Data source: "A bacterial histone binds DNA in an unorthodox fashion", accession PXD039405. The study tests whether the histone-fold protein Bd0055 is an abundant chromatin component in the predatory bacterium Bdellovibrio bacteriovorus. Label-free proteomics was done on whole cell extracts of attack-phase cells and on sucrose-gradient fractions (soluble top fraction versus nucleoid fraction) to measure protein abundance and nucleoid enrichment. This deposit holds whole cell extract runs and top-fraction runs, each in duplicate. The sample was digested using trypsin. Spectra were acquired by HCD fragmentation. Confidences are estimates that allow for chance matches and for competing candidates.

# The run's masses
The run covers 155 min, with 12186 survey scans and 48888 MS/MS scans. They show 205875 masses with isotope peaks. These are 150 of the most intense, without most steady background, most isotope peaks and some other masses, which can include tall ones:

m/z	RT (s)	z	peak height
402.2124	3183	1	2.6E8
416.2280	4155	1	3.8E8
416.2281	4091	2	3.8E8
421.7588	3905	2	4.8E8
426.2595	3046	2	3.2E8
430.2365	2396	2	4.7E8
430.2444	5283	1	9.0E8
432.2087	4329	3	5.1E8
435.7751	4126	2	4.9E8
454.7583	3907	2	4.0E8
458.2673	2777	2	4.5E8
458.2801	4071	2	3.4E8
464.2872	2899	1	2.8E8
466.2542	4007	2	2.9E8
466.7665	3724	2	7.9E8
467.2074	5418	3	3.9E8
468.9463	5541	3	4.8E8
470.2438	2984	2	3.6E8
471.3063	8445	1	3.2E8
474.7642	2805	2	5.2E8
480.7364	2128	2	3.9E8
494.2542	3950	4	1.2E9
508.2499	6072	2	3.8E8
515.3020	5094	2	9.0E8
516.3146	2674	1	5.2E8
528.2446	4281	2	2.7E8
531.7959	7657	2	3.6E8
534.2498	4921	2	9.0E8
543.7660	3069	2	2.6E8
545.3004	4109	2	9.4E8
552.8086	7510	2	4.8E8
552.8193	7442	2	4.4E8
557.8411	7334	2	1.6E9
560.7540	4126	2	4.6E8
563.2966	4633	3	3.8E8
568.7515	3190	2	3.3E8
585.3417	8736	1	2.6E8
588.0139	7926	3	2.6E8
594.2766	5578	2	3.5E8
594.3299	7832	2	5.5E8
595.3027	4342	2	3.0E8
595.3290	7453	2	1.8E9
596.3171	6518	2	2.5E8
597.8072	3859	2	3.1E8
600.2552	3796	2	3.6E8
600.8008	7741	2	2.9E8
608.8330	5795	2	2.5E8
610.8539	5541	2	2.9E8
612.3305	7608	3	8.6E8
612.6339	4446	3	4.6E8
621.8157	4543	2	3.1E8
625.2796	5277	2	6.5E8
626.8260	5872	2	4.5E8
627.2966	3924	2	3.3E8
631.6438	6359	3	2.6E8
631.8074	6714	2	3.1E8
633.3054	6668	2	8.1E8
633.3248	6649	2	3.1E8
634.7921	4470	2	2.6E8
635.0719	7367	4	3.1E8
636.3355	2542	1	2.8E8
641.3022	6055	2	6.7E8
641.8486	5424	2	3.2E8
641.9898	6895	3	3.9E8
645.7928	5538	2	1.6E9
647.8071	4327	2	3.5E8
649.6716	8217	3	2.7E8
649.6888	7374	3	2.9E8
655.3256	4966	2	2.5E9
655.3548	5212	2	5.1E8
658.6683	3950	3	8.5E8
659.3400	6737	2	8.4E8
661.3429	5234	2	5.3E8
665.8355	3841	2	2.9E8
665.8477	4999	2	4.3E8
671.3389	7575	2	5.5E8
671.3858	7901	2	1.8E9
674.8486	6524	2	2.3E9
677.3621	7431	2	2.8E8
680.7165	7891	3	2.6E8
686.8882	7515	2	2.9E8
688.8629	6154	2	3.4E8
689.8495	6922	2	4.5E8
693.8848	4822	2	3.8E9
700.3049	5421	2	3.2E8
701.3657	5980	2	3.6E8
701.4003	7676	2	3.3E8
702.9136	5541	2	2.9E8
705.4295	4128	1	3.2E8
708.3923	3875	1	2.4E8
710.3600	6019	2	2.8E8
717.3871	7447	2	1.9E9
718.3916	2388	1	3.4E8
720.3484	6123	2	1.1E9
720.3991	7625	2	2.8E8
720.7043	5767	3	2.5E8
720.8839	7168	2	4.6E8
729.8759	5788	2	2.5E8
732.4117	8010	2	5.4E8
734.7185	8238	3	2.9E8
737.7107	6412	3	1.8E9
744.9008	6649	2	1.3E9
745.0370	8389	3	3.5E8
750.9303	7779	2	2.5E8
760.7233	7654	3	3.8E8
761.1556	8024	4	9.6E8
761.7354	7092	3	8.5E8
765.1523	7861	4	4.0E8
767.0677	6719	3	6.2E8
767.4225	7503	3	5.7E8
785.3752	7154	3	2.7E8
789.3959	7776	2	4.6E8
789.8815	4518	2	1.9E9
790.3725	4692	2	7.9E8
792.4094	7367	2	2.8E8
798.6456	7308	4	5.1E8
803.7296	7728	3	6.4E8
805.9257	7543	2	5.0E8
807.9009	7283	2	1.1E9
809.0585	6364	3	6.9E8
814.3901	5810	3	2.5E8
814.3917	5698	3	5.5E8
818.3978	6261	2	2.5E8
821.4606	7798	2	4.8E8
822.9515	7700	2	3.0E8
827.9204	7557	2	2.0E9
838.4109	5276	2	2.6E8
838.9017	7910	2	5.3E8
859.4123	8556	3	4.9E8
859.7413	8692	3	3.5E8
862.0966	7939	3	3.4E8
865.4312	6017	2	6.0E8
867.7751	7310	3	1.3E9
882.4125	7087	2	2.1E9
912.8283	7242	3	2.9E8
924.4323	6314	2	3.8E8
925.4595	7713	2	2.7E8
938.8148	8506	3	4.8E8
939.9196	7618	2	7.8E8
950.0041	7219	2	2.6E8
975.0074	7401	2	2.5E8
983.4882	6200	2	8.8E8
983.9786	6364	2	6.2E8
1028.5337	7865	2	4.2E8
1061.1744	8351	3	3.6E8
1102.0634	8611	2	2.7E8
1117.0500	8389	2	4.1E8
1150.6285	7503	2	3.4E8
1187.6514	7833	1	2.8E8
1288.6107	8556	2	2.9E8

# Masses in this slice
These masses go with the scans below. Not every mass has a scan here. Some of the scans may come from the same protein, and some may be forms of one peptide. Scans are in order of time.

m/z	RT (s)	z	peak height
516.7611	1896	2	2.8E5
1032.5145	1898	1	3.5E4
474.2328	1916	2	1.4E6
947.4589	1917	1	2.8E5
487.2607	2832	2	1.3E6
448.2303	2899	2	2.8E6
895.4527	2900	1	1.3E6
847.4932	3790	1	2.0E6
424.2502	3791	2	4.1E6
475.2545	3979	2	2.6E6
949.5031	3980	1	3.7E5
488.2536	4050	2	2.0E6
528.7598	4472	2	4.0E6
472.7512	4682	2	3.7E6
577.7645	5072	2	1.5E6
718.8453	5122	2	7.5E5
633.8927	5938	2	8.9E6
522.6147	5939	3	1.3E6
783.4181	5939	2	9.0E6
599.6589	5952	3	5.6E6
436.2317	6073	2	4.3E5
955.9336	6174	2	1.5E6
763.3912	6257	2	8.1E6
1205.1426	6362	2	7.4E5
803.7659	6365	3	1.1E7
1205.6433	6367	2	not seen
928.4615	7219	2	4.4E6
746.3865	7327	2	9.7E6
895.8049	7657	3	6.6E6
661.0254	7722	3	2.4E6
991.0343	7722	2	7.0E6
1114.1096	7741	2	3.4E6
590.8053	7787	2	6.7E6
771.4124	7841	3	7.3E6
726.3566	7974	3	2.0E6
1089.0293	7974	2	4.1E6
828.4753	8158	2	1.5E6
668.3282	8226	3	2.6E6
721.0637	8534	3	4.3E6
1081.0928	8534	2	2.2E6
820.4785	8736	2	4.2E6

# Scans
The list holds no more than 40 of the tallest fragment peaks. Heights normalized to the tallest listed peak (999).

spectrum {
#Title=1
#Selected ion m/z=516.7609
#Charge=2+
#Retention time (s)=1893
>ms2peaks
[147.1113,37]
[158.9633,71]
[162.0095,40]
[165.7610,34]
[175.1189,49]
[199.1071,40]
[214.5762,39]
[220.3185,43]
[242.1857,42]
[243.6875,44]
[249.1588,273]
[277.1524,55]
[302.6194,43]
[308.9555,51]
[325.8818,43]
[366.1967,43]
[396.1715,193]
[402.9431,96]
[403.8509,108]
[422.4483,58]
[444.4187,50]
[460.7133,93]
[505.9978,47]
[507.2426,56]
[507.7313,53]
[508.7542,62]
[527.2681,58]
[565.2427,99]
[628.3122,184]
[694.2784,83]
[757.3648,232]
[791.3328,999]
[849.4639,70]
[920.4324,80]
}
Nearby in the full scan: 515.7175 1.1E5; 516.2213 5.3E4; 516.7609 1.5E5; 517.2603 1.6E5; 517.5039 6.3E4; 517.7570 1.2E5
Fragment ions: y(1) (175.1189); b(2) (242.1857); y(6) 2+ (396.1715); y(4) (565.2427); y(5) (694.2784); y(6) (791.3328)
Best hit: LKPETC[+57.0215]ER
How sure: almost certain
Source protein: Carbamoyl-phosphate synthase (carB, Q6MPJ5)

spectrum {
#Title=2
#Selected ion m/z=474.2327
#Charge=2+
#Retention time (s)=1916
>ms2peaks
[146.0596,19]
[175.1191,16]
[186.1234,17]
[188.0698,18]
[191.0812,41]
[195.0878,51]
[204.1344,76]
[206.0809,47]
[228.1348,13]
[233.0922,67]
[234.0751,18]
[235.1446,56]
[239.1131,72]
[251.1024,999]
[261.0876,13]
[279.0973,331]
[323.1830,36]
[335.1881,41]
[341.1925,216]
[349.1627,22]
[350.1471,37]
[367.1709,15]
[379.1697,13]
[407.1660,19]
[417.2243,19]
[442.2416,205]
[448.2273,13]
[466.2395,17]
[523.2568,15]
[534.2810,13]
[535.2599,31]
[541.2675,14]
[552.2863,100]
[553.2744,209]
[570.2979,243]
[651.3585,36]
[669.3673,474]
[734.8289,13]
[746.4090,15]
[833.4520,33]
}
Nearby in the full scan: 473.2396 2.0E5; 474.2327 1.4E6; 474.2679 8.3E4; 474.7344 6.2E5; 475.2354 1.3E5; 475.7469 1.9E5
Fragment ions: y(2)-H2O (186.1234); int HG (195.0878); y(2) (204.1344); int VQ (228.1348); int TH (239.1131); a(2) (251.1024); b(2)-H2O (261.0876); b(2) (279.0973); y(3)-H2O (323.1830); y(6) 2+ (335.1881); y(3) (341.1925); int QTH-H2O (349.1627); int QTH (367.1709); y(4) (442.2416); int VQTH (466.2395); y(5)-H2O (552.2863); y(5)-NH3 (553.2744); y(5) (570.2979); y(6)-H2O (651.3585); y(6) (669.3673)
Best hit: DYVQTHGK
How sure: almost certain
Source protein: DUF366 domain-containing protein (Bd2230, Q6MKZ6)

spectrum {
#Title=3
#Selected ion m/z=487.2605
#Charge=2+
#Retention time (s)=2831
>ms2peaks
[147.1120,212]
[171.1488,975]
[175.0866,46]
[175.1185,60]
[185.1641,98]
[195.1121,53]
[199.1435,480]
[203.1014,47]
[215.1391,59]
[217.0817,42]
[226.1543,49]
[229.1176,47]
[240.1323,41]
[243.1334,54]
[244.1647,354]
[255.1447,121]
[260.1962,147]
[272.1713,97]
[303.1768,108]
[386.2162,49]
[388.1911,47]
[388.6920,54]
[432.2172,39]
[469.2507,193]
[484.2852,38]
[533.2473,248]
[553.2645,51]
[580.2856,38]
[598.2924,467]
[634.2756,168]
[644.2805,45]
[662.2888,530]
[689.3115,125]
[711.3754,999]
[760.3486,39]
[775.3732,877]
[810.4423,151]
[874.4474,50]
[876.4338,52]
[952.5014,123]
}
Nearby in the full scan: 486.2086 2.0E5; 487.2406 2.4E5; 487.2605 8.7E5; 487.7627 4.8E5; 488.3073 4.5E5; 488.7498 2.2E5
Fragment ions: a(2) (171.1488); y(1) (175.1185); b(2) (199.1435); int IE-CO (215.1391); int IE (243.1334); y(2)-NH3 (255.1447); y(2) (272.1713); y(3) (386.2162); y(6) 2+ (388.1911); y(4)-CH4SO (469.2507); y(4) (533.2473); y(5)-CH4SO (598.2924); y(5)-H2O (644.2805); y(5) (662.2888); y(6)-CH4SO (711.3754); y(6) (775.3732); y(7)-CH4SO (810.4423); y(7) (874.4474)
Best hit: VVIEM[+15.9949]NPR
How sure: almost certain
Source protein: Carbamoyl-phosphate synthase (carB, Q6MPJ5)

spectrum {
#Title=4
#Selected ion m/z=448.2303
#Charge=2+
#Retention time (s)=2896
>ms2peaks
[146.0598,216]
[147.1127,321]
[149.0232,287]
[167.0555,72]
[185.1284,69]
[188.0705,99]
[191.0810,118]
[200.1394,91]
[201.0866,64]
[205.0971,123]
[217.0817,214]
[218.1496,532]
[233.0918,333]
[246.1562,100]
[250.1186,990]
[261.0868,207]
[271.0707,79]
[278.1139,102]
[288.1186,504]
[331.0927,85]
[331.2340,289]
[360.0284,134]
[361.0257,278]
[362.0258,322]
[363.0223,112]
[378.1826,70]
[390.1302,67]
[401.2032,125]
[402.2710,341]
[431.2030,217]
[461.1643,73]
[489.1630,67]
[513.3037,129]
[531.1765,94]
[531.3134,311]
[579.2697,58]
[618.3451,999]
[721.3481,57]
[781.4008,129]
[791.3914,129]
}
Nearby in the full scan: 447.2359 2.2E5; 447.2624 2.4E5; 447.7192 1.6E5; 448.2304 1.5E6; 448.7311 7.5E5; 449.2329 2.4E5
Fragment ions: y(1) (147.1127); int AL (185.1284); y(2)-H2O (200.1394); int EA (201.0866); int SE (217.0817); y(2) (218.1496); a(2) (250.1186); b(2)-NH3 (261.0868); b(2) (278.1139); int SEA (288.1186); y(3) (331.2340); int SEAL (401.2032); y(4) (402.2710); y(5)-H2O (513.3037); y(5) (531.3134); y(6) (618.3451)
Best hit: NYSEALAK
How sure: almost certain
Source protein: Carbamoyl-phosphate synthase (carB, Q6MPJ5)

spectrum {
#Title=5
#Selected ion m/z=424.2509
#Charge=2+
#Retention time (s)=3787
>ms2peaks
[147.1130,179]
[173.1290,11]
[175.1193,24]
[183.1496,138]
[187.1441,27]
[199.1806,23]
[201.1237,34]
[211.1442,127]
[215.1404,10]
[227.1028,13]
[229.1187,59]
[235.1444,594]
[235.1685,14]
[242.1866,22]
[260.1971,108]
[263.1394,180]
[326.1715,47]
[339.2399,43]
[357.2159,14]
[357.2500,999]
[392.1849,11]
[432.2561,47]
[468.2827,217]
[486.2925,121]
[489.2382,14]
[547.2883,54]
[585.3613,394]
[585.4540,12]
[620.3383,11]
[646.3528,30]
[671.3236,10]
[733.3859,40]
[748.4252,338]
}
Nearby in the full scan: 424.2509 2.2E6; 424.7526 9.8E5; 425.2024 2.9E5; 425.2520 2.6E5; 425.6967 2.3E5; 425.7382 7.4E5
Fragment ions: y(1) (147.1130); int PL-CO (183.1496); int PL (211.1442); int EP (227.1028); int VE (229.1187); a(2) (235.1444); y(2)-H2O (242.1866); y(2) (260.1971); b(2) (263.1394); int VEP (326.1715); y(3)-H2O (339.2399); y(3) (357.2500); int YVE (392.1849); y(4)-H2O (468.2827); y(4) (486.2925); int YVEP (489.2382); y(5) (585.3613); y(6) (748.4252)
Best hit: VYVEPLK
How sure: almost certain
Source protein: Carbamoyl-phosphate synthase (carB, Q6MPJ5)
Apparently also in the isolation window: LSVDSGLR/2 at m/z 423.74, with y(1) (175.1193); b(2) (201.1237); y(4) (432.2561); y(5) (547.2883); y(6) (646.3528); y(7) (733.3859)

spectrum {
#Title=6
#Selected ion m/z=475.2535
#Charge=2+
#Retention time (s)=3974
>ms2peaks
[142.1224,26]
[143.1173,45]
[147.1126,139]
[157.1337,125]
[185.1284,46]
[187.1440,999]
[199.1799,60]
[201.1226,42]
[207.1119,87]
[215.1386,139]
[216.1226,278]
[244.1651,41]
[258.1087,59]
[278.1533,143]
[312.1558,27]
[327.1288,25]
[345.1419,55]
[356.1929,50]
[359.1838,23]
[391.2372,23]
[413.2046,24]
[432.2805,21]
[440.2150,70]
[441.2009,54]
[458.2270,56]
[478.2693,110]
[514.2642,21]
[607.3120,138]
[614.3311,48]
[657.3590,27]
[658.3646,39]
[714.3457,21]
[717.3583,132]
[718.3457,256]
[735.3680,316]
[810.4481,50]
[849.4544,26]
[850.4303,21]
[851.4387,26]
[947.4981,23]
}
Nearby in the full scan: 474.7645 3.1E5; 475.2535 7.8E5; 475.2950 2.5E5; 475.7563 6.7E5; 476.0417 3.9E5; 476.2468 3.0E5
Fragment ions: y(1) (147.1126); a(2) (187.1440); int SL (201.1226); b(2) (215.1386); int QE (258.1087); y(2) (278.1533); int QES-H2O (327.1288); int QES (345.1419); y(6)-H2O 2+ (359.1838); y(3) (391.2372); int LQES (458.2270); y(4) (478.2693); y(5) (607.3120); y(6)-H2O (717.3583); y(6)-NH3 (718.3457); y(6) (735.3680)
Best hit: TLQESLMK
How sure: almost certain
Source protein: Carbamoyl-phosphate synthase (carB, Q6MPJ5)

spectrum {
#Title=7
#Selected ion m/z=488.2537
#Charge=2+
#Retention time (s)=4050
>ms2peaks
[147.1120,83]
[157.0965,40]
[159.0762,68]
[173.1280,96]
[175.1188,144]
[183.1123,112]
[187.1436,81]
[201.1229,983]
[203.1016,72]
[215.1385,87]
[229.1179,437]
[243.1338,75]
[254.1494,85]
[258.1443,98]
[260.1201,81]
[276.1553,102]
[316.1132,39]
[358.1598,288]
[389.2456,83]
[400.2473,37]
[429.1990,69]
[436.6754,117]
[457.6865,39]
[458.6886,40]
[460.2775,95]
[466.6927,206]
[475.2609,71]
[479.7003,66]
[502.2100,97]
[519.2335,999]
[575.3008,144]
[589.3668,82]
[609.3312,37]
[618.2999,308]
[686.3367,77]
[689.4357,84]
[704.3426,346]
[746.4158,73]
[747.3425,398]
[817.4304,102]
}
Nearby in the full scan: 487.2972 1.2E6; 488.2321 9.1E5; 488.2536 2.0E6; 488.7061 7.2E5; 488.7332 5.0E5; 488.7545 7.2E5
Fragment ions: y(1) (147.1120); a(2) (187.1436); b(2) (215.1385); y(2)-H2O (258.1443); y(2) (276.1553); y(4) (460.2775); y(5) (575.3008)
Best hit: TIDADLAEK
How sure: highly likely
Source protein: 3-hydroxy-3-methylglutaryl coenzyme A reductase (AZI86_11585, A0A150WM18)

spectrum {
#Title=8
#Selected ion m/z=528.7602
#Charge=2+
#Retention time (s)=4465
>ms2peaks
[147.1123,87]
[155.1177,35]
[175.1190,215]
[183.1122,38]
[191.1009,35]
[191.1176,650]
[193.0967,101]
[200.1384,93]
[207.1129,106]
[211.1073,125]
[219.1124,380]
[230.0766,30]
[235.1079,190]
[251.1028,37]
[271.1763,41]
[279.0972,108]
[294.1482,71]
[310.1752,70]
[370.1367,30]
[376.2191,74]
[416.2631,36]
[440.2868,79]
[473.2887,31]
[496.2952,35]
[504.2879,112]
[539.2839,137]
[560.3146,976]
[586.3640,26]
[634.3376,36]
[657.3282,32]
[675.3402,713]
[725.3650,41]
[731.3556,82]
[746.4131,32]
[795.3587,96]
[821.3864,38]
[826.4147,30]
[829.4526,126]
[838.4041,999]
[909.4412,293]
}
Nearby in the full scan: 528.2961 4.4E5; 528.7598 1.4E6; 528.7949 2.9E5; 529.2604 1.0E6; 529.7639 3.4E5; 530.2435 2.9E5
Fragment ions: y(1) (175.1190); a(2) (191.1176); int AY-CO (207.1129); b(2) (219.1124); int AY (235.1079); int YD-CO (251.1028); y(2)-NH3 (271.1763); int YD (279.0972); y(3) (416.2631); y(5) (560.3146); y(6)-H2O (657.3282); y(6) (675.3402); y(7) (838.4041); y(8) (909.4412)
Best hit: FAYDGSQLR
How sure: almost certain
Source protein: DUF366 domain-containing protein (Bd2230, Q6MKZ6)

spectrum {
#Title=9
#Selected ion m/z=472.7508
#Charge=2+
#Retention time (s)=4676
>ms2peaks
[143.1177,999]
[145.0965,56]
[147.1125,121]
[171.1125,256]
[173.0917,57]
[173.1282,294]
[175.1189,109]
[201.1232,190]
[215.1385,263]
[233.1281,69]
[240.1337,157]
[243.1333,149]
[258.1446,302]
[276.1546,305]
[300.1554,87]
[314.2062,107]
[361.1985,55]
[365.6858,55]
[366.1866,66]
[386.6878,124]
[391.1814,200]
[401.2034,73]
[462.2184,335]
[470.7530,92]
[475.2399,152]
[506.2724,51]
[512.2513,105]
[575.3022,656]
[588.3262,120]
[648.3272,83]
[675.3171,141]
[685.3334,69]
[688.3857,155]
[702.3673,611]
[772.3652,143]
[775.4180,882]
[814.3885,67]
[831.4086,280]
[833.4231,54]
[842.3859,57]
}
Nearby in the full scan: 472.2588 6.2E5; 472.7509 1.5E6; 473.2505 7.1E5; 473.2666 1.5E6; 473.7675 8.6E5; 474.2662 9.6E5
Fragment ions: y(1) (175.1189); a(2) (215.1385); b(2) (243.1333); y(2) (361.1985); y(3) (475.2399); y(4) (588.3262); y(5) (702.3673); y(6)-NH3 (814.3885); y(6) (831.4086)
Best hit: LENLNWR
How sure: almost certain
Source protein: Carbamoyl-phosphate synthase (carB, Q6MPJ5)

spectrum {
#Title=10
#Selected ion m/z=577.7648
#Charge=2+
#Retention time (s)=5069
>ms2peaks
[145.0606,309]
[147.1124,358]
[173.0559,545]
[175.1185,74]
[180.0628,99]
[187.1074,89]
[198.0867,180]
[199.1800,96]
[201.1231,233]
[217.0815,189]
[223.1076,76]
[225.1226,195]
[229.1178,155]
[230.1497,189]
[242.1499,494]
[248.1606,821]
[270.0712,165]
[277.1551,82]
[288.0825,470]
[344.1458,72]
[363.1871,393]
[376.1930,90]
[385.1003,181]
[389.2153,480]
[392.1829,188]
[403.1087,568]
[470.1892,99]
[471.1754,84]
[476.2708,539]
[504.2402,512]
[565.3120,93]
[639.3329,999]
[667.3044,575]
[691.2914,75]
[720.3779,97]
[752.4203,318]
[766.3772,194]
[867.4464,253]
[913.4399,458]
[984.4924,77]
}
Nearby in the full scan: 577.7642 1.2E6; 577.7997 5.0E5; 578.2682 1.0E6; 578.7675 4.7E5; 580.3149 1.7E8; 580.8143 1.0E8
Fragment ions: a(2) (145.0606); y(1) (147.1124); b(2) (173.0559); int DI-CO (201.1231); int DT (217.0815); int DI (229.1178); y(2)-H2O (230.1497); y(2) (248.1606); b(3)-H2O (270.0712); int IY (277.1551); b(3) (288.0825); int DDI (344.1458); y(3) (363.1871); b(4)-H2O (385.1003); int DIY (392.1829); b(4) (403.1087); y(4) (476.2708); y(5) (639.3329); y(6) (752.4203); y(7) (867.4464)
Best hit: DGDDIYLDTK
How sure: almost certain
Source protein: DUF366 domain-containing protein (Bd2230, Q6MKZ6)

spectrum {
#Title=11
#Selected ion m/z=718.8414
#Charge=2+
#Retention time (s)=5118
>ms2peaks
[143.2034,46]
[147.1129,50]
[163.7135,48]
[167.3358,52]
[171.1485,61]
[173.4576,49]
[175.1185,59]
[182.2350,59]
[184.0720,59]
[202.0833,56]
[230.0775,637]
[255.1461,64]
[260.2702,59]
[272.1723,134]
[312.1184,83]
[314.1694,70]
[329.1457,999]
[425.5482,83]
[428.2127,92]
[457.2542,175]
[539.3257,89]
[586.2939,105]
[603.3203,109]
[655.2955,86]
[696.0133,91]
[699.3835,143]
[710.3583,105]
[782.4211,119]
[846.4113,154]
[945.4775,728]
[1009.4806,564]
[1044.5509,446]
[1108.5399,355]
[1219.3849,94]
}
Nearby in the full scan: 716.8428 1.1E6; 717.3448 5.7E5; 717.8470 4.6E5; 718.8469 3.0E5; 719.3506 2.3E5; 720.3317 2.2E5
Fragment ions: y(1) (175.1185); a(2) (202.0833); b(2) (230.0775); y(2)-NH3 (255.1461); y(2) (272.1723); b(3)-NH3 (312.1184); int DVV (314.1694); b(3) (329.1457); b(4) (428.2127); y(4) (457.2542); y(5) (586.2939); y(6) (699.3835); y(7)-CH4SO (782.4211); y(7) (846.4113); y(8)-CH4SO (945.4775); y(8) (1009.4806); y(9)-CH4SO (1044.5509); y(9) (1108.5399)
Best hit: NDVVYM[+15.9949]LEANPR
How sure: highly likely
Source protein: Carbamoyl-phosphate synthase (carB, Q6MPJ5)

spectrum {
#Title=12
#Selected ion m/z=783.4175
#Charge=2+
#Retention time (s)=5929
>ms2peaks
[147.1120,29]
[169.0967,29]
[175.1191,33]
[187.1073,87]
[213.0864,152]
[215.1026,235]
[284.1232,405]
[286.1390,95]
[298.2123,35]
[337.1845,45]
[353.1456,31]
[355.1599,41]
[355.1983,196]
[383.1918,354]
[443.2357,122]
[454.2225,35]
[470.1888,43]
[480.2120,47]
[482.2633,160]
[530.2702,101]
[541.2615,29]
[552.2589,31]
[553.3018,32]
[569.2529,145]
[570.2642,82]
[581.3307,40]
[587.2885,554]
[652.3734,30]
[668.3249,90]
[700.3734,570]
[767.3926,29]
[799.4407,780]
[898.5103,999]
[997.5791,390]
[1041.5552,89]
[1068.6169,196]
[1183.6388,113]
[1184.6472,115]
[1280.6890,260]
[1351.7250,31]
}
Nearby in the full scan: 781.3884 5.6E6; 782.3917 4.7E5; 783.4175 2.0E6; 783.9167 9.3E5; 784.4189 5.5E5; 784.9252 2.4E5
Fragment ions: int AP (169.0967); y(1) (175.1191); a(2) (187.1073); int PD (213.0864); b(2) (215.1026); int DAP (284.1232); b(3) (286.1390); int VVV (298.2123); int APDA (355.1599); a(4) (355.1983); b(4) (383.1918); y(4) (443.2357); b(5)-H2O (480.2120); int PDAVV (482.2633); y(5) (530.2702); a(6) (541.2615); b(6) (569.2529); y(6)-NH3 (570.2642); int PDAVVV (581.3307); y(6) (587.2885); b(7) (668.3249); y(7) (700.3734); b(8) (767.3926); y(8) (799.4407); y(9) (898.5103); y(10) (997.5791); y(11) (1068.6169); y(12) (1183.6388); y(12) isotope (1184.6472); y(13) (1280.6890); y(14) (1351.7250)
Best hit: VDAPDAVVVIGSGPNR
How sure: almost certain
Source protein: Carbamoyl-phosphate synthase (carB, Q6MPJ5)

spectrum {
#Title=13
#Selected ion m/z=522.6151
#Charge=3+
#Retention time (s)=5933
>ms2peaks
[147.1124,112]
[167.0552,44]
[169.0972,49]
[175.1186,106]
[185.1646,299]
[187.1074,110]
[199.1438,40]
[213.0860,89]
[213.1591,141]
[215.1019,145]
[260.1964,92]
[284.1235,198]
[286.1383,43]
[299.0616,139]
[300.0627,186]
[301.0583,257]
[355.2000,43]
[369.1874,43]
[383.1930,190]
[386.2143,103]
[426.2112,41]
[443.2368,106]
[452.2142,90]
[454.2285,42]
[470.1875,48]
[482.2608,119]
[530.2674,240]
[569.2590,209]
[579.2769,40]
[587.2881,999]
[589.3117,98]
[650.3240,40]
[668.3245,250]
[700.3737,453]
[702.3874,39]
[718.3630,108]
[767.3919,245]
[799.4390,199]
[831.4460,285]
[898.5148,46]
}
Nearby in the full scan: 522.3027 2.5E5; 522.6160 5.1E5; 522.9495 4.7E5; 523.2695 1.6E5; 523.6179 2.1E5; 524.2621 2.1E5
The same neutral mass as scan 12, at another charge and at about the same time. The peaks in common include that scan's b(8), y(1), y(4), y(5), y(6), y(7), y(8) and y(9).
Fragment ions: int AP (169.0972); y(1) (175.1186); int VI-CO (185.1646); a(2) (187.1074); int VV (199.1438); int PD (213.0860); int VI (213.1591); b(2) (215.1019); int DAP (284.1235); b(3) (286.1383); a(4) (355.2000); y(3)-NH3 (369.1874); b(4) (383.1930); y(3) (386.2143); y(4)-NH3 (426.2112); y(4) (443.2368); int PDAVV (482.2608); y(5) (530.2674); b(6) (569.2590); y(6) (587.2881); b(7) (668.3245); y(7) (700.3737); b(8) (767.3919); y(8) (799.4390); y(9) (898.5148)
Best hit: VDAPDAVVVIGSGPNR
How sure: almost certain
Source protein: Carbamoyl-phosphate synthase (carB, Q6MPJ5)

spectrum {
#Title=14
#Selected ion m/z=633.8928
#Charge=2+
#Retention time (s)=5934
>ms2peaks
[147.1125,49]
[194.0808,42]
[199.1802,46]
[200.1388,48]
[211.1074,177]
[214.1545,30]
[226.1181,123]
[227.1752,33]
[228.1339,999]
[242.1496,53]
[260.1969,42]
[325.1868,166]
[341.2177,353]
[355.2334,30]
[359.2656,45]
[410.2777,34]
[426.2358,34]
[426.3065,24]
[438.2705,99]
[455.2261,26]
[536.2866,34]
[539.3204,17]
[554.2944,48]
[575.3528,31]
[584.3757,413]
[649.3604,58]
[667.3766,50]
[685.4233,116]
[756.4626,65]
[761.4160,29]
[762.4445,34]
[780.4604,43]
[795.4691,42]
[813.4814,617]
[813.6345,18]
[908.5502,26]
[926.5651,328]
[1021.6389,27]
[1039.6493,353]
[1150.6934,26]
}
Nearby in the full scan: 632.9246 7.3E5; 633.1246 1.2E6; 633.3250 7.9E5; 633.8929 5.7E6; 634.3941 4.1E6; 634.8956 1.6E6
Fragment ions: y(1) (147.1125); int LL-CO (199.1802); a(2) (200.1388); b(2)-NH3 (211.1074); int QL-CO (214.1545); int PQ (226.1181); int LL (227.1752); b(2) (228.1339); int QL (242.1496); y(2) (260.1969); int PQV (325.1868); b(3) (341.2177); int QLL (355.2334); y(3) (359.2656); int TPQV (426.2358); int PQVI (438.2705); y(11)-H2O 2+ (575.3528); y(5) (584.3757); y(6) (685.4233); y(7) (756.4626); b(8)-H2O (762.4445); b(8) (780.4604); y(8)-H2O (795.4691); y(8) (813.4814); y(9)-H2O (908.5502); y(9) (926.5651); y(10)-H2O (1021.6389); y(10) (1039.6493)
Best hit: VQLLGATPQVIK
How sure: almost certain
Source protein: Carbamoyl-phosphate synthase (carB, Q6MPJ5)

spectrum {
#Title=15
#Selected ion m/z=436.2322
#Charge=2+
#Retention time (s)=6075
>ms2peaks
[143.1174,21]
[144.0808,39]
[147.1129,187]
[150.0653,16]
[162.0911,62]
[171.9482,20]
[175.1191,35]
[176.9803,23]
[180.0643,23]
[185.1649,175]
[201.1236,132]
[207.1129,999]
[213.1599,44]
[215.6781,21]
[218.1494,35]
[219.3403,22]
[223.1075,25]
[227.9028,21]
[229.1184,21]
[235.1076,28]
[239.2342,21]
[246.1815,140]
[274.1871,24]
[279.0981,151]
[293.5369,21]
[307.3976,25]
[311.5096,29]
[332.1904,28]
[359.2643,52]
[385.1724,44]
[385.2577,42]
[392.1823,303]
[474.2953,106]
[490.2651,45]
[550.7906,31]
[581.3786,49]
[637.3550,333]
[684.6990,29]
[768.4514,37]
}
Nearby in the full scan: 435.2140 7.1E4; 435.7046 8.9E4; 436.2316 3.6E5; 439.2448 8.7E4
Fragment ions: y(1) (147.1129); int LV-CO (185.1649); int DL-CO (201.1236); a(2) (207.1129); int LV (213.1599); int DL (229.1184); b(2) (235.1076); y(2) (246.1815); int YD (279.0981); y(3) (359.2643); int YDL (392.1823); y(4) (474.2953); y(5) (637.3550)
Best hit: SFYDLVK
How sure: almost certain
Source protein: Chloride channel protein (eriC, Q6MM31)

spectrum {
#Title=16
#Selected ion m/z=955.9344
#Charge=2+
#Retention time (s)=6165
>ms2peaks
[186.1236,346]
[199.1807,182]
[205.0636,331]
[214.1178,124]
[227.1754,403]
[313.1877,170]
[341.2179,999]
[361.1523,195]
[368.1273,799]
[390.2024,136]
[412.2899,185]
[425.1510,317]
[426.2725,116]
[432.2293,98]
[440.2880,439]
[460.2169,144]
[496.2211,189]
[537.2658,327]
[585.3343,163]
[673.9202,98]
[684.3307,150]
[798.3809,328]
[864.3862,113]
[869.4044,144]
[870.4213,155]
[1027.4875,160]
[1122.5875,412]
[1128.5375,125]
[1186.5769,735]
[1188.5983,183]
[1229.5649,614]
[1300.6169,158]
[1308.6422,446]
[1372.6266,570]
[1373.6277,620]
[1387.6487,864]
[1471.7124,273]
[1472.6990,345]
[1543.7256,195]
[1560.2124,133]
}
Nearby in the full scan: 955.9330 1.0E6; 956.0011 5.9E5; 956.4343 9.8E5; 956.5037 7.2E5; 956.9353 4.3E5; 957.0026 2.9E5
Fragment ions: b(2) (205.0636); b(4)-CH4SO (361.1523); b(3) (368.1273); y(3) (390.2024); b(4) (425.1510); b(5)-CH4SO (460.2169); y(4) (537.2658); y(5) (684.3307); y(6) (798.3809); y(7) (869.4044); y(9) (1027.4875); y(10) (1128.5375); y(11) (1229.5649); y(12) (1300.6169); y(13) (1387.6487); y(15) (1543.7256)
Best hit: M[+15.9949]GYGVSATTGTANFFNEK
How sure: almost certain
Source protein: Carbamoyl-phosphate synthase (carB, Q6MPJ5)

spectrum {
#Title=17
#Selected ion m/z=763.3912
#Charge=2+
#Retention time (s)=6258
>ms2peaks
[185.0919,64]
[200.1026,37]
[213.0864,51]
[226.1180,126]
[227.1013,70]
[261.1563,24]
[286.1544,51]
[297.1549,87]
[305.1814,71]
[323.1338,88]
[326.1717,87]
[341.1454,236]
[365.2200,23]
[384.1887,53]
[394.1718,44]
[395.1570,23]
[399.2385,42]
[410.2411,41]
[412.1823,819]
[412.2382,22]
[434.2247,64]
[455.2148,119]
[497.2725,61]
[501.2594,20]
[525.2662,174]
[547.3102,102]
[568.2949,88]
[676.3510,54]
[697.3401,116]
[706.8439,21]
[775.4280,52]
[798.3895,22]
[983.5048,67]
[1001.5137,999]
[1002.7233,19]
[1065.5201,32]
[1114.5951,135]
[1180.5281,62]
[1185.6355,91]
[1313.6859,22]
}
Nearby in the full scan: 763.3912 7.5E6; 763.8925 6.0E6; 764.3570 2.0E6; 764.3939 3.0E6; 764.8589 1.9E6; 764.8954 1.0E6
Fragment ions: a(2) (185.0919); int QA (200.1026); b(2) (213.0864); int PQ (226.1180); int PE (227.1013); int PQA (297.1549); y(3) (305.1814); b(3)-H2O (323.1338); int PEV (326.1717); b(3) (341.1454); a(4) (384.1887); b(4)-H2O (394.1718); b(4)-NH3 (395.1570); int PQAI (410.2411); b(4) (412.1823); y(4) (434.2247); int PEVE (455.2148); a(5) (497.2725); y(9) 2+ (501.2594); b(5) (525.2662); y(5) (547.3102); int PEVEL (568.2949); y(6) (676.3510); int PEVELE (697.3401); y(9)-H2O (983.5048); y(9) (1001.5137); y(10) (1114.5951); y(11) (1185.6355); y(12) (1313.6859)
Best hit: DPQAIPEVELETGK
How sure: almost certain
Source protein: Carbamoyl-phosphate synthase (carB, Q6MPJ5)

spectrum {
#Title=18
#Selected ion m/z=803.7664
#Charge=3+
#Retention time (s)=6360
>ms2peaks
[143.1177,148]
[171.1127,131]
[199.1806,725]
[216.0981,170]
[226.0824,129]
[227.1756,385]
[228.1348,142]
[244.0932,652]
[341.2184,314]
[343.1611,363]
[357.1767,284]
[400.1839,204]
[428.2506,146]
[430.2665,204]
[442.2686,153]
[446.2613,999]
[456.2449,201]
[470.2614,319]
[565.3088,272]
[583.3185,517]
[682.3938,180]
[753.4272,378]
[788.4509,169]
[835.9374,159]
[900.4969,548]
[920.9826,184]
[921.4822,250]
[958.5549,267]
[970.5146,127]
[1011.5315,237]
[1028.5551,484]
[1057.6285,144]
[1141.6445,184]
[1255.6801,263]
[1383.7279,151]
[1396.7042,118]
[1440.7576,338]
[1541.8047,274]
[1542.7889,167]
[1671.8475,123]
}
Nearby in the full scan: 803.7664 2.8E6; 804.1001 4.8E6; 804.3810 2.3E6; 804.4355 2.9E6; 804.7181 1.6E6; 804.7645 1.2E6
Fragment ions: int GI-CO (143.1177); int GI (171.1127); a(2) (199.1806); int TGG (216.0981); int NE-H2O (226.0824); b(2) (227.1756); int IN (228.1348); int NE (244.0932); b(3) (341.2184); int NEV (343.1611); int INE (357.1767); int NEVG (400.1839); y(4)-H2O (428.2506); a(4) (442.2686); y(4) (446.2613); int INEV (456.2449); b(4) (470.2614); y(5)-H2O (565.3088); y(5) (583.3185); y(6) (682.3938); y(7) (753.4272); y(16) 2+ (835.9374); y(8) (900.4969); y(18) 2+ (920.9826); y(18) 2+ isotope (921.4822); y(19) 2+ (970.5146); y(9)-NH3 (1011.5315); y(9) (1028.5551); y(10) (1141.6445); y(11) (1255.6801); y(13) (1383.7279); y(14) (1440.7576); y(15) (1541.8047)
Best hit: IINEVGIETGGANIQFAVHPTTK
How sure: almost certain
Source protein: Carbamoyl-phosphate synthase (carB, Q6MPJ5)

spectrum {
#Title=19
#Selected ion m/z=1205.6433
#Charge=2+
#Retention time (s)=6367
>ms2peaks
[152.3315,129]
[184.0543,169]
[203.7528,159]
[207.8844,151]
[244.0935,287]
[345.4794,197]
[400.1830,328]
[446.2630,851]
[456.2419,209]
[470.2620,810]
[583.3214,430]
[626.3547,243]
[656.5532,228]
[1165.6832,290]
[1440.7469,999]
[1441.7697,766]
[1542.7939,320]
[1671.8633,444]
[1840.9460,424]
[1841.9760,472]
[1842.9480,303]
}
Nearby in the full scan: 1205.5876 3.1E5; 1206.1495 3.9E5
Fragment ions: int NE (244.0935); int NEVG (400.1830); y(4) (446.2630); b(4) (470.2620); y(5) (583.3214); b(6) (626.3547); y(14) (1440.7469); y(18) (1840.9460)
Best hit: IINEVGIETGGANIQFAVHPTTK via the M+1 peak
How sure: highly likely
Source protein: Carbamoyl-phosphate synthase (carB, Q6MPJ5)

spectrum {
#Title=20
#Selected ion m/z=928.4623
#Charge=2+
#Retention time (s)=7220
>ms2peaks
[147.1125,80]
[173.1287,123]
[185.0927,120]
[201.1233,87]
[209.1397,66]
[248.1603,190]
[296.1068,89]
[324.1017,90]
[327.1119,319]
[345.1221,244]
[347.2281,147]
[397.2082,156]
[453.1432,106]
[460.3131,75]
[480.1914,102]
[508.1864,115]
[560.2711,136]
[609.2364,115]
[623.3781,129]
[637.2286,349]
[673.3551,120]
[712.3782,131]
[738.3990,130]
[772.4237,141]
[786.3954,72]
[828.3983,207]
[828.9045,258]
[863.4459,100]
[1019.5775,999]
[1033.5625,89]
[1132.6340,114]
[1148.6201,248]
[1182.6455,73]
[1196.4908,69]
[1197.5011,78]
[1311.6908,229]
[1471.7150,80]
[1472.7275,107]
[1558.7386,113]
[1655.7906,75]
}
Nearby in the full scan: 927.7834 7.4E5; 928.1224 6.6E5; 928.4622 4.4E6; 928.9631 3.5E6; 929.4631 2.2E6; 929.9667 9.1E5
Fragment ions: y(1) (147.1125); a(2) (173.1287); int PS (185.0927); b(2) (201.1233); y(2) (248.1603); int C[+57.0215]Y-CO (296.1068); int C[+57.0215]Y (324.1017); int PSC[+57.0215]-H2O (327.1119); int PSC[+57.0215] (345.1221); y(3) (347.2281); int PALD (397.2082); int C[+57.0215]YE (453.1432); y(4) (460.3131); int PSC[+57.0215]Y (508.1864); int PALDY (560.2711); y(5) (623.3781); int PSC[+57.0215]YE (637.2286); int PALDYI (673.3551); y(6) (738.3990); y(14) 2+ (828.3983); y(14) 2+ isotope (828.9045); y(9) (1019.5775); y(10) (1148.6201); y(11) (1311.6908); y(12) (1471.7150); y(12) isotope (1472.7275); y(13) (1558.7386); y(14) (1655.7906)
Best hit: VTPSC[+57.0215]YEPALDYIVTK
How sure: almost certain
Source protein: Carbamoyl-phosphate synthase (carB, Q6MPJ5)

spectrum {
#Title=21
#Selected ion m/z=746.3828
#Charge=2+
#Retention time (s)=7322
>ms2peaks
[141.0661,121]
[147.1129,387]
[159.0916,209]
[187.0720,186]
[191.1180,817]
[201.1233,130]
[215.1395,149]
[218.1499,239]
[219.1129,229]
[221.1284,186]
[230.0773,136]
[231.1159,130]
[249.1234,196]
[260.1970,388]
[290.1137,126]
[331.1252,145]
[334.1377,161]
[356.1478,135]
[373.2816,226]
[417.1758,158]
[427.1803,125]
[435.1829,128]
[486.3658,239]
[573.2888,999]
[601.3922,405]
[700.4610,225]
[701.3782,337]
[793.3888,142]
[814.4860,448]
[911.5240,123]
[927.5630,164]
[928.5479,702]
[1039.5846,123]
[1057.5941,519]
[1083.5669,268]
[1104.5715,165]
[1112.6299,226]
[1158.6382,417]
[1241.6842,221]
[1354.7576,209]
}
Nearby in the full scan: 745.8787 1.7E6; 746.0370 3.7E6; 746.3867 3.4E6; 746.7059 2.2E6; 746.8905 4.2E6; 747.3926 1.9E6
Fragment ions: y(1) (147.1129); b(2) (187.0720); int FT-CO (221.1284); int FT (249.1234); y(2) (260.1970); b(3) (334.1377); y(3) (373.2816); b(4)-H2O (417.1758); y(4) (486.3658); y(5) (601.3922); y(6) (700.4610); y(8)-NH3 (911.5240); y(8) (928.5479); y(9)-H2O (1039.5846); y(9) (1057.5941); y(10) (1158.6382)
Best hit: ADFTENNVDLLLK
How sure: highly likely
Source protein: Carbamoyl-phosphate synthase (carB, Q6MPJ5)

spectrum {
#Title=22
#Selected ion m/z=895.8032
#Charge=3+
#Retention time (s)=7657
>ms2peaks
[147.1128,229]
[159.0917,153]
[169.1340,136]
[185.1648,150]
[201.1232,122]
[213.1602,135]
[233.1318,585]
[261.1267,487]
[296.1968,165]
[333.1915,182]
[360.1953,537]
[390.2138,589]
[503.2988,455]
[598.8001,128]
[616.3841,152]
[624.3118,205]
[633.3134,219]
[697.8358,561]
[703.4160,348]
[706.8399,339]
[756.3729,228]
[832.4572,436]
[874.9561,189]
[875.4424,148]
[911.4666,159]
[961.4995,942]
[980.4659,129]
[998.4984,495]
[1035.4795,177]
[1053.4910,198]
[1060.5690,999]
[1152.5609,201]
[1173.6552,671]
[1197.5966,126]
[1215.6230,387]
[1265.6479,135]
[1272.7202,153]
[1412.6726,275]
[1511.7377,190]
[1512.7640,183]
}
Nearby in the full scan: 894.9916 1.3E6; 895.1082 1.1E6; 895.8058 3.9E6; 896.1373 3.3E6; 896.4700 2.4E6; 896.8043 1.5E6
Fragment ions: y(1) (147.1128); W immonium (159.0917); int LV-CO (185.1648); int VT (201.1232); int LV (213.1602); a(2) (233.1318); b(2) (261.1267); b(3)-CH4SO (296.1968); y(2) (333.1915); b(3) (360.1953); y(3) (390.2138); y(4) (503.2988); b(11) 2+ (598.8001); y(5) (616.3841); b(12)-H2O 2+ (633.3134); b(13)-H2O 2+ (697.8358); y(6) (703.4160); b(13) 2+ (706.8399); b(14) 2+ (756.3729); y(7) (832.4572); b(8) (911.4666); y(8) (961.4995); b(9) (998.4984); y(9) (1060.5690); y(10) (1173.6552); y(11) (1272.7202); b(13) (1412.6726); b(14) (1511.7377)
Best hit: M[+15.9949]LVTALHESPTSEVLVEESILGWK via the M+1 peak
How sure: almost certain
Source protein: Carbamoyl-phosphate synthase (carB, Q6MPJ5)

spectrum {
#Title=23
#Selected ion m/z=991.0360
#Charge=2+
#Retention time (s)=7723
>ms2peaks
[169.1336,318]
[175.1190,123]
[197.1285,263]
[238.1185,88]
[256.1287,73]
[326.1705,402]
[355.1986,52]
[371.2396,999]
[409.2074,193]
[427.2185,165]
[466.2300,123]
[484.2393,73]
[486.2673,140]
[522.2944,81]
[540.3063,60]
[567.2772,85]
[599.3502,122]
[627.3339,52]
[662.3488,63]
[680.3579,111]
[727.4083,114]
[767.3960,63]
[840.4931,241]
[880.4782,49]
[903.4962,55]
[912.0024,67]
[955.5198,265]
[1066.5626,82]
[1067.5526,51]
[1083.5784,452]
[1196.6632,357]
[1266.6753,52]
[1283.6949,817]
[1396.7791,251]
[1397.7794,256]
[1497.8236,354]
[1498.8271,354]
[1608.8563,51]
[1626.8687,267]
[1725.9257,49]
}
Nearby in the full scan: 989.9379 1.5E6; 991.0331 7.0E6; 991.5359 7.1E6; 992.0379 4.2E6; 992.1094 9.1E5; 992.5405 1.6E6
Fragment ions: int PV-CO (169.1336); y(1) (175.1190); int PV (197.1285); b(3)-H2O (238.1185); b(3) (256.1287); int PVE (326.1705); b(4) (355.1986); y(3) (371.2396); int TPVE (427.2185); b(5)-H2O (466.2300); b(5) (484.2393); y(4) (486.2673); int PVETL (540.3063); b(6)-H2O (567.2772); y(5) (599.3502); int PVETLS (627.3339); b(7)-H2O (680.3579); y(6) (727.4083); b(8)-H2O (767.3960); y(7) (840.4931); b(9)-H2O (880.4782); y(16) 2+ (912.0024); y(8) (955.5198); y(9) (1083.5784); y(10) (1196.6632); y(11)-NH3 (1266.6753); y(11) (1283.6949); y(12) (1396.7791); y(12) isotope (1397.7794); y(13) (1497.8236); y(13) isotope (1498.8271); y(14)-H2O (1608.8563); y(14) (1626.8687); y(15) (1725.9257)
Best hit: GTPVETLSLQDLQLDPVR
How sure: almost certain
Source protein: DUF366 domain-containing protein (Bd2230, Q6MKZ6)

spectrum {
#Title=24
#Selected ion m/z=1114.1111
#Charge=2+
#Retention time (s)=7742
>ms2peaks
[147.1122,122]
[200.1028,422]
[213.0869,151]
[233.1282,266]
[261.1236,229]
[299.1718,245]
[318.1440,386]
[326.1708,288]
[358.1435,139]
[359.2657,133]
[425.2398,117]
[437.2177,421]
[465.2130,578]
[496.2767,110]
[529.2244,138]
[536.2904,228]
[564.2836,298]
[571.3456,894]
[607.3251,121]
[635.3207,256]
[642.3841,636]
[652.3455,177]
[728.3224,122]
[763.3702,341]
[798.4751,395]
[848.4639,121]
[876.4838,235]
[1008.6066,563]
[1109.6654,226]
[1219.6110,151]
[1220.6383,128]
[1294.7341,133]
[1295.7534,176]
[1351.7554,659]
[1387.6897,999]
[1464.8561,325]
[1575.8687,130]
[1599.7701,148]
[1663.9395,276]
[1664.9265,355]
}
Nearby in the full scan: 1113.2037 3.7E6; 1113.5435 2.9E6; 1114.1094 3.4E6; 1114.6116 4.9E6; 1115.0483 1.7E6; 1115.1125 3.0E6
Fragment ions: y(1) (147.1122); int AQ (200.1028); int PD (213.0869); a(2) (233.1282); b(2) (261.1236); int VAQ (299.1718); b(3) (318.1440); int PDL (326.1708); y(3) (359.2657); int PDLV (425.2398); a(4) (437.2177); b(4) (465.2130); a(5) (536.2904); b(5) (564.2836); y(5) (571.3456); a(6) (607.3251); b(6) (635.3207); y(6) (642.3841); b(7) (763.3702); y(8) (798.4751); y(10) (1008.6066); y(11) (1109.6654); b(12) (1219.6110); y(13) (1294.7341); y(14) (1351.7554); y(15) (1464.8561); y(16)-NH3 (1575.8687); y(17) (1663.9395)
Best hit: PYGFVAQLGGQTPIGVAPDLVK
How sure: almost certain
Source protein: Carbamoyl-phosphate synthase (carB, Q6MPJ5)

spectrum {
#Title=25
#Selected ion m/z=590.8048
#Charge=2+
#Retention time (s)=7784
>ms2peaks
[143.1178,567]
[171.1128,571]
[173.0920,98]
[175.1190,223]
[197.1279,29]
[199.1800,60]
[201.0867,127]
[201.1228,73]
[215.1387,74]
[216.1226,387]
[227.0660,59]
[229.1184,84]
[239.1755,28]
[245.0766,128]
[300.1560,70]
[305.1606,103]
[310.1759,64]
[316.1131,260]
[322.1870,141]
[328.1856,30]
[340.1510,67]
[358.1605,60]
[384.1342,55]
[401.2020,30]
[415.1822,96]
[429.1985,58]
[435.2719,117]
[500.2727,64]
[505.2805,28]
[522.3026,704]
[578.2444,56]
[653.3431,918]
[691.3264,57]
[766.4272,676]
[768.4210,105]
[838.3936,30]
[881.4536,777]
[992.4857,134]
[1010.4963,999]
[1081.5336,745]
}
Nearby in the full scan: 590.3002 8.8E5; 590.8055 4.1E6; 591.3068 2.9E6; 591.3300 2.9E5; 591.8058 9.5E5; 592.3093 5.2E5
Fragment ions: a(2) (143.1178); b(2) (171.1128); int AE-CO (173.0920); y(1) (175.1190); int AE (201.0867); int SL (201.1228); int ED-H2O (227.0660); int DL (229.1184); int ED (245.0766); b(3) (300.1560); y(2)-NH3 (305.1606); int AED (316.1131); y(2) (322.1870); int EDL-H2O (340.1510); int EDL (358.1605); b(4) (415.1822); int AEDL (429.1985); y(3) (435.2719); y(4)-NH3 (505.2805); y(4) (522.3026); y(5) (653.3431); y(6) (766.4272); y(7) (881.4536); y(8)-H2O (992.4857); y(8) (1010.4963); y(9) (1081.5336)
Best hit: VAEDLMSLFR
How sure: almost certain
Source protein: DUF366 domain-containing protein (Bd2230, Q6MKZ6)

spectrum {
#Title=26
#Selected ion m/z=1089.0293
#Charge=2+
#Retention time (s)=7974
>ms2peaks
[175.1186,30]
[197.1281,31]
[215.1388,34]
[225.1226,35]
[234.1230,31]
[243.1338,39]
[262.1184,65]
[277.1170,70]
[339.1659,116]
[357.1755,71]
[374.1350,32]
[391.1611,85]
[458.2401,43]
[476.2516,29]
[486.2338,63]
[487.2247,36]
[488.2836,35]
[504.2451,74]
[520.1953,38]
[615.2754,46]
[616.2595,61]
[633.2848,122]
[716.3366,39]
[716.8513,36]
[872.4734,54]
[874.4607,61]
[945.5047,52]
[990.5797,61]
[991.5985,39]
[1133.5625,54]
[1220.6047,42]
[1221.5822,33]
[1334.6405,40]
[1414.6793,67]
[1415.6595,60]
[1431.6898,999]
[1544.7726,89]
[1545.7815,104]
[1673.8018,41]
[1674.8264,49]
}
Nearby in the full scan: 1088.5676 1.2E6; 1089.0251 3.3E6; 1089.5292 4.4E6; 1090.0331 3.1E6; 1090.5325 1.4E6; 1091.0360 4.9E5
Fragment ions: y(1) (175.1186); a(2) (215.1388); b(2)-H2O (225.1226); int NF-CO (234.1230); b(2) (243.1338); int NF (262.1184); int FE (277.1170); b(3)-H2O (339.1659); b(3) (357.1755); int NFE (391.1611); a(4) (476.2516); b(4)-H2O (486.2338); b(4)-NH3 (487.2247); y(4) (488.2836); b(4) (504.2451); b(5)-H2O (615.2754); b(5)-NH3 (616.2595); b(5) (633.2848); y(8) (874.4607); y(9) (945.5047); y(11) (1133.5625); y(12) (1220.6047); y(13) (1334.6405); y(14)-NH3 (1414.6793); y(14) (1431.6898); y(15) (1544.7726); y(15) isotope (1545.7815); y(16) (1673.8018)
Best hit: ELNFEIPNSGMAGSLEEALR
How sure: almost certain
Source protein: Carbamoyl-phosphate synthase (carB, Q6MPJ5)

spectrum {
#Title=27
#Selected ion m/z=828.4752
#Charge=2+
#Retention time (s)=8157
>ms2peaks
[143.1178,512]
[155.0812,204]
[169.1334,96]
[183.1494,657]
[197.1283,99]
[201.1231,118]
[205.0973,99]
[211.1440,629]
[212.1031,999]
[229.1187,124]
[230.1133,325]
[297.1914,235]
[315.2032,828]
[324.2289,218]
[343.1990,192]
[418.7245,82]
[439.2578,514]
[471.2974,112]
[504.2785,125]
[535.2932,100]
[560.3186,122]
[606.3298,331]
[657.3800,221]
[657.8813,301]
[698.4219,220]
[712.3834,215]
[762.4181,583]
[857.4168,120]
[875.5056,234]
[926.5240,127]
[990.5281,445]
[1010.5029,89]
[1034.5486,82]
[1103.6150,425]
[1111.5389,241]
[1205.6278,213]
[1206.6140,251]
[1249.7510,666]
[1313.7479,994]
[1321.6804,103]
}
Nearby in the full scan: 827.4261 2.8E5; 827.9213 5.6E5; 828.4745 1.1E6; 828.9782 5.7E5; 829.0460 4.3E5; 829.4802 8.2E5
Fragment ions: b(2)-H2O (155.0812); int IP-CO (183.1494); int ID-CO (201.1231); int IP (211.1440); b(3)-H2O (212.1031); int ID (229.1187); b(3) (230.1133); a(4) (315.2032); int IPL (324.2289); b(4) (343.1990); int PLID (439.2578); y(5) (535.2932); y(6) (606.3298); y(13) 2+ (657.3800); y(13) 2+ isotope (657.8813); y(8)-CH4SO (698.4219); y(8) (762.4181); y(9) (875.5056); y(10) (990.5281); y(11) (1103.6150); y(13)-CH4SO (1249.7510); y(13) (1313.7479)
Best hit: ATGIPLIDLGVAAM[+15.9949]LGK
How sure: almost certain
Source protein: Carbamoyl-phosphate synthase (carB, Q6MPJ5)

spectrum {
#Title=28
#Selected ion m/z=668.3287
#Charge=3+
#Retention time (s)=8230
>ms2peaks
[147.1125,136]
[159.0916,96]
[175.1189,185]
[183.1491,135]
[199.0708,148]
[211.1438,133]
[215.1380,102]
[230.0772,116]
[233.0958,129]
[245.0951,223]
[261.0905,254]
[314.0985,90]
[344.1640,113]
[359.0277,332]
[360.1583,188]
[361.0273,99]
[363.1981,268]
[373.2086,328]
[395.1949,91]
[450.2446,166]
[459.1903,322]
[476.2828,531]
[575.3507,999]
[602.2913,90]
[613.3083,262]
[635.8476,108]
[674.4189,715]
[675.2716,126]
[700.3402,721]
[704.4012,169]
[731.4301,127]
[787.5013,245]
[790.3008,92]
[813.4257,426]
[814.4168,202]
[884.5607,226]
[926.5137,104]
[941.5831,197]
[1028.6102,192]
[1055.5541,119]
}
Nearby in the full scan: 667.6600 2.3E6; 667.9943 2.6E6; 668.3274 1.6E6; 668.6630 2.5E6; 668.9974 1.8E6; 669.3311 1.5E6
Fragment ions: y(1) (175.1189); a(2) (233.0958); b(2) (261.0905); b(3) (360.1583); y(3) (450.2446); b(5) (602.2913); y(4) (613.3083); y(5) (700.3402); y(6) (813.4257); y(7) (926.5137); y(8) (1055.5541)
Best hit: MEVIENTEELLSYFQR via the M+2 peak
How sure: almost certain
Source protein: Carbamoyl-phosphate synthase (carB, Q6MPJ5)

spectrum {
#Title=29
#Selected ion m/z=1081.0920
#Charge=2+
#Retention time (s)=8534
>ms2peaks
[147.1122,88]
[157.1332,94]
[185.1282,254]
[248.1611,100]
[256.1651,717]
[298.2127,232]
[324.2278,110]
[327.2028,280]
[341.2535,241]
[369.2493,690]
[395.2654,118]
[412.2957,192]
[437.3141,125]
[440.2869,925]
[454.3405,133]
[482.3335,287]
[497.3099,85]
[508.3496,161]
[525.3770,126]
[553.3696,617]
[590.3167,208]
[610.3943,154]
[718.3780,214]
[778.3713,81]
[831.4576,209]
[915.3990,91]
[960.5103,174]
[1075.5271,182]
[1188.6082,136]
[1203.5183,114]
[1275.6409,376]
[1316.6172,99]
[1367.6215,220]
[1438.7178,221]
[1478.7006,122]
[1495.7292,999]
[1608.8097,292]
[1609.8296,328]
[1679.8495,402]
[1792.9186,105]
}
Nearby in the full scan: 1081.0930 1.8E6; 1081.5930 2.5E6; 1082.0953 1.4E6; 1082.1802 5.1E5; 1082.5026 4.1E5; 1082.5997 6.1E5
Fragment ions: y(1) (147.1122); a(2) (157.1332); b(2) (185.1282); y(2) (248.1611); b(3) (256.1651); int ALL (298.2127); a(4) (341.2535); b(4) (369.2493); a(5) (454.3405); b(5) (482.3335); a(6) (525.3770); b(6) (553.3696); y(5) (590.3167); y(6) (718.3780); y(7) (831.4576); y(9) (1075.5271); y(10) (1188.6082); y(11) (1275.6409); y(12) (1438.7178); y(13)-NH3 (1478.7006); y(13) (1495.7292); y(14) (1608.8097); y(15) (1679.8495); y(16) (1792.9186)
Best hit: IAALLAIGYSLDELQNDITK
How sure: almost certain
Source protein: Carbamoyl-phosphate synthase (carB, Q6MPJ5)

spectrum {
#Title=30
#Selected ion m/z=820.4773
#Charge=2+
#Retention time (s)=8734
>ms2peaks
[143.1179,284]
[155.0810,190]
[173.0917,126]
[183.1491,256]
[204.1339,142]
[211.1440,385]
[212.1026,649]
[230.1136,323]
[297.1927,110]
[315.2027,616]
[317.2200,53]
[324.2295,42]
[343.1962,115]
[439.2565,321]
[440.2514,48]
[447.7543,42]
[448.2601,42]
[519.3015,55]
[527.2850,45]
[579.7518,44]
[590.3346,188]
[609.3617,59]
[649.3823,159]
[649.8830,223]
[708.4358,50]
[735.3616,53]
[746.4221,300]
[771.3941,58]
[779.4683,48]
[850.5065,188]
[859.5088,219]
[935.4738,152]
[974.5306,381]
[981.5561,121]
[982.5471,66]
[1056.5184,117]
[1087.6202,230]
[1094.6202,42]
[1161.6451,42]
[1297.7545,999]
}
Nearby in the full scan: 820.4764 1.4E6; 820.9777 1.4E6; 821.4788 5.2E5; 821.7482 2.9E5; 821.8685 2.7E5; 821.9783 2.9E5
Against scan 27, this peptide measures about 16.00 Da lighter. Shared peaks include that scan's b(3) and b(4). Moved by the same mass: that scan's y(5) to 519.3015, y(6) to 590.3346, y(8) to 746.4221, y(9) to 859.5088, y(10) to 974.5306.
Fragment ions: b(2)-H2O (155.0810); b(2) (173.0917); int IP-CO (183.1491); y(2) (204.1339); int IP (211.1440); b(3)-H2O (212.1026); b(3) (230.1136); a(4) (315.2027); y(3) (317.2200); int IPL (324.2295); b(4) (343.1962); int PLID (439.2565); b(5) (440.2514); y(4) (448.2601); y(5) (519.3015); y(6) (590.3346); int PLIDLG (609.3617); y(13) 2+ (649.3823); y(13) 2+ isotope (649.8830); y(8) (746.4221); y(9) (859.5088); y(10) (974.5306); y(11) (1087.6202); y(13) (1297.7545)
Best hit: ATGIPLIDLGVAAMLGK
How sure: almost certain
Source protein: Carbamoyl-phosphate synthase (carB, Q6MPJ5)

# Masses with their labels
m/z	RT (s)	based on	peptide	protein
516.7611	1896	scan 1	LKPETC[+57.0215]ER	carB
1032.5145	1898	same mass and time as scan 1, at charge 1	LKPETC[+57.0215]ER	carB
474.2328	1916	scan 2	DYVQTHGK	DUF366 domain-containing protein (Q6MKZ6)
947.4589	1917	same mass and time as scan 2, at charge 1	DYVQTHGK	DUF366 domain-containing protein (Q6MKZ6)
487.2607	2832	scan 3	VVIEM[+15.9949]NPR	carB
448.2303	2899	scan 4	NYSEALAK	carB
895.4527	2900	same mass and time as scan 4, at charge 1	NYSEALAK	carB
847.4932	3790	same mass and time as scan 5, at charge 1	VYVEPLK	carB
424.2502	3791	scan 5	VYVEPLK	carB
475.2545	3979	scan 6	TLQESLMK	carB
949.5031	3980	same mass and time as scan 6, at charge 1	TLQESLMK	carB
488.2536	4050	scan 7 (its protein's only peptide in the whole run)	TIDADLAEK	3-hydroxy-3-methylglutaryl coenzyme A reductase (A0A150WM18) (rests on one peptide)
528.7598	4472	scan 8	FAYDGSQLR	DUF366 domain-containing protein (Q6MKZ6)
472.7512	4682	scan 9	LENLNWR	carB
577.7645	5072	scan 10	DGDDIYLDTK	DUF366 domain-containing protein (Q6MKZ6)
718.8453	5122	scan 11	NDVVYM[+15.9949]LEANPR	carB
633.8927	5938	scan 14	VQLLGATPQVIK	carB
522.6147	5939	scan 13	VDAPDAVVVIGSGPNR	carB
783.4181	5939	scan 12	VDAPDAVVVIGSGPNR	carB
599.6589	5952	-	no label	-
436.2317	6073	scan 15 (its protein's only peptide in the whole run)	SFYDLVK	eriC (rests on one peptide)
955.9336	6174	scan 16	M[+15.9949]GYGVSATTGTANFFNEK	carB
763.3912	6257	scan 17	DPQAIPEVELETGK	carB
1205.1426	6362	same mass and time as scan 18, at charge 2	IINEVGIETGGANIQFAVHPTTK	carB
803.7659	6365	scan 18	IINEVGIETGGANIQFAVHPTTK	carB
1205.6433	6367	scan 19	IINEVGIETGGANIQFAVHPTTK via the M+1 peak	carB
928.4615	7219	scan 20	VTPSC[+57.0215]YEPALDYIVTK	carB
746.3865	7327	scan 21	ADFTENNVDLLLK	carB
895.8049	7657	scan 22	M[+15.9949]LVTALHESPTSEVLVEESILGWK via the M+1 peak	carB
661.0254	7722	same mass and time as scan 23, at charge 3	GTPVETLSLQDLQLDPVR	DUF366 domain-containing protein (Q6MKZ6)
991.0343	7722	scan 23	GTPVETLSLQDLQLDPVR	DUF366 domain-containing protein (Q6MKZ6)
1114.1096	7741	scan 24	PYGFVAQLGGQTPIGVAPDLVK	carB
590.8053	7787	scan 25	VAEDLMSLFR	DUF366 domain-containing protein (Q6MKZ6)
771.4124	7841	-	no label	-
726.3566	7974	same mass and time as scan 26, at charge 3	ELNFEIPNSGMAGSLEEALR	carB
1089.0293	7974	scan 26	ELNFEIPNSGMAGSLEEALR	carB
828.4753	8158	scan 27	ATGIPLIDLGVAAM[+15.9949]LGK	carB
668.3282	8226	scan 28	MEVIENTEELLSYFQR via the M+2 peak	carB
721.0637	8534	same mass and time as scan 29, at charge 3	IAALLAIGYSLDELQNDITK	carB
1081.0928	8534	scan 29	IAALLAIGYSLDELQNDITK	carB
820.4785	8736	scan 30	ATGIPLIDLGVAAMLGK	carB

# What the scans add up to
- Scans 1, 3, 4, 5, 6, 9, 11, 12, 13, 14, 16, 17, 18, 19, 20, 21, 22, 24, 26, 27, 28, 29 and 30: 20 peptides of Carbamoyl-phosphate synthase (carB, Q6MPJ5). These scans cover residues 64-70, 113-124, 191-214, 271-293, 296-303, 322-357, 389-396, 404-417, 468-480, 544-559, 623-644, 672-691, 713-728, 790-797, 823-834, 845-861, 868-874, 914-921 and 958-975 of its 1064 residues.
- Scans 2, 8, 10, 23 and 25: 5 peptides of DUF366 domain-containing protein (Bd2230, Q6MKZ6). These scans cover residues 12-20, 94-101, 112-121 and 147-174 of its 191 residues.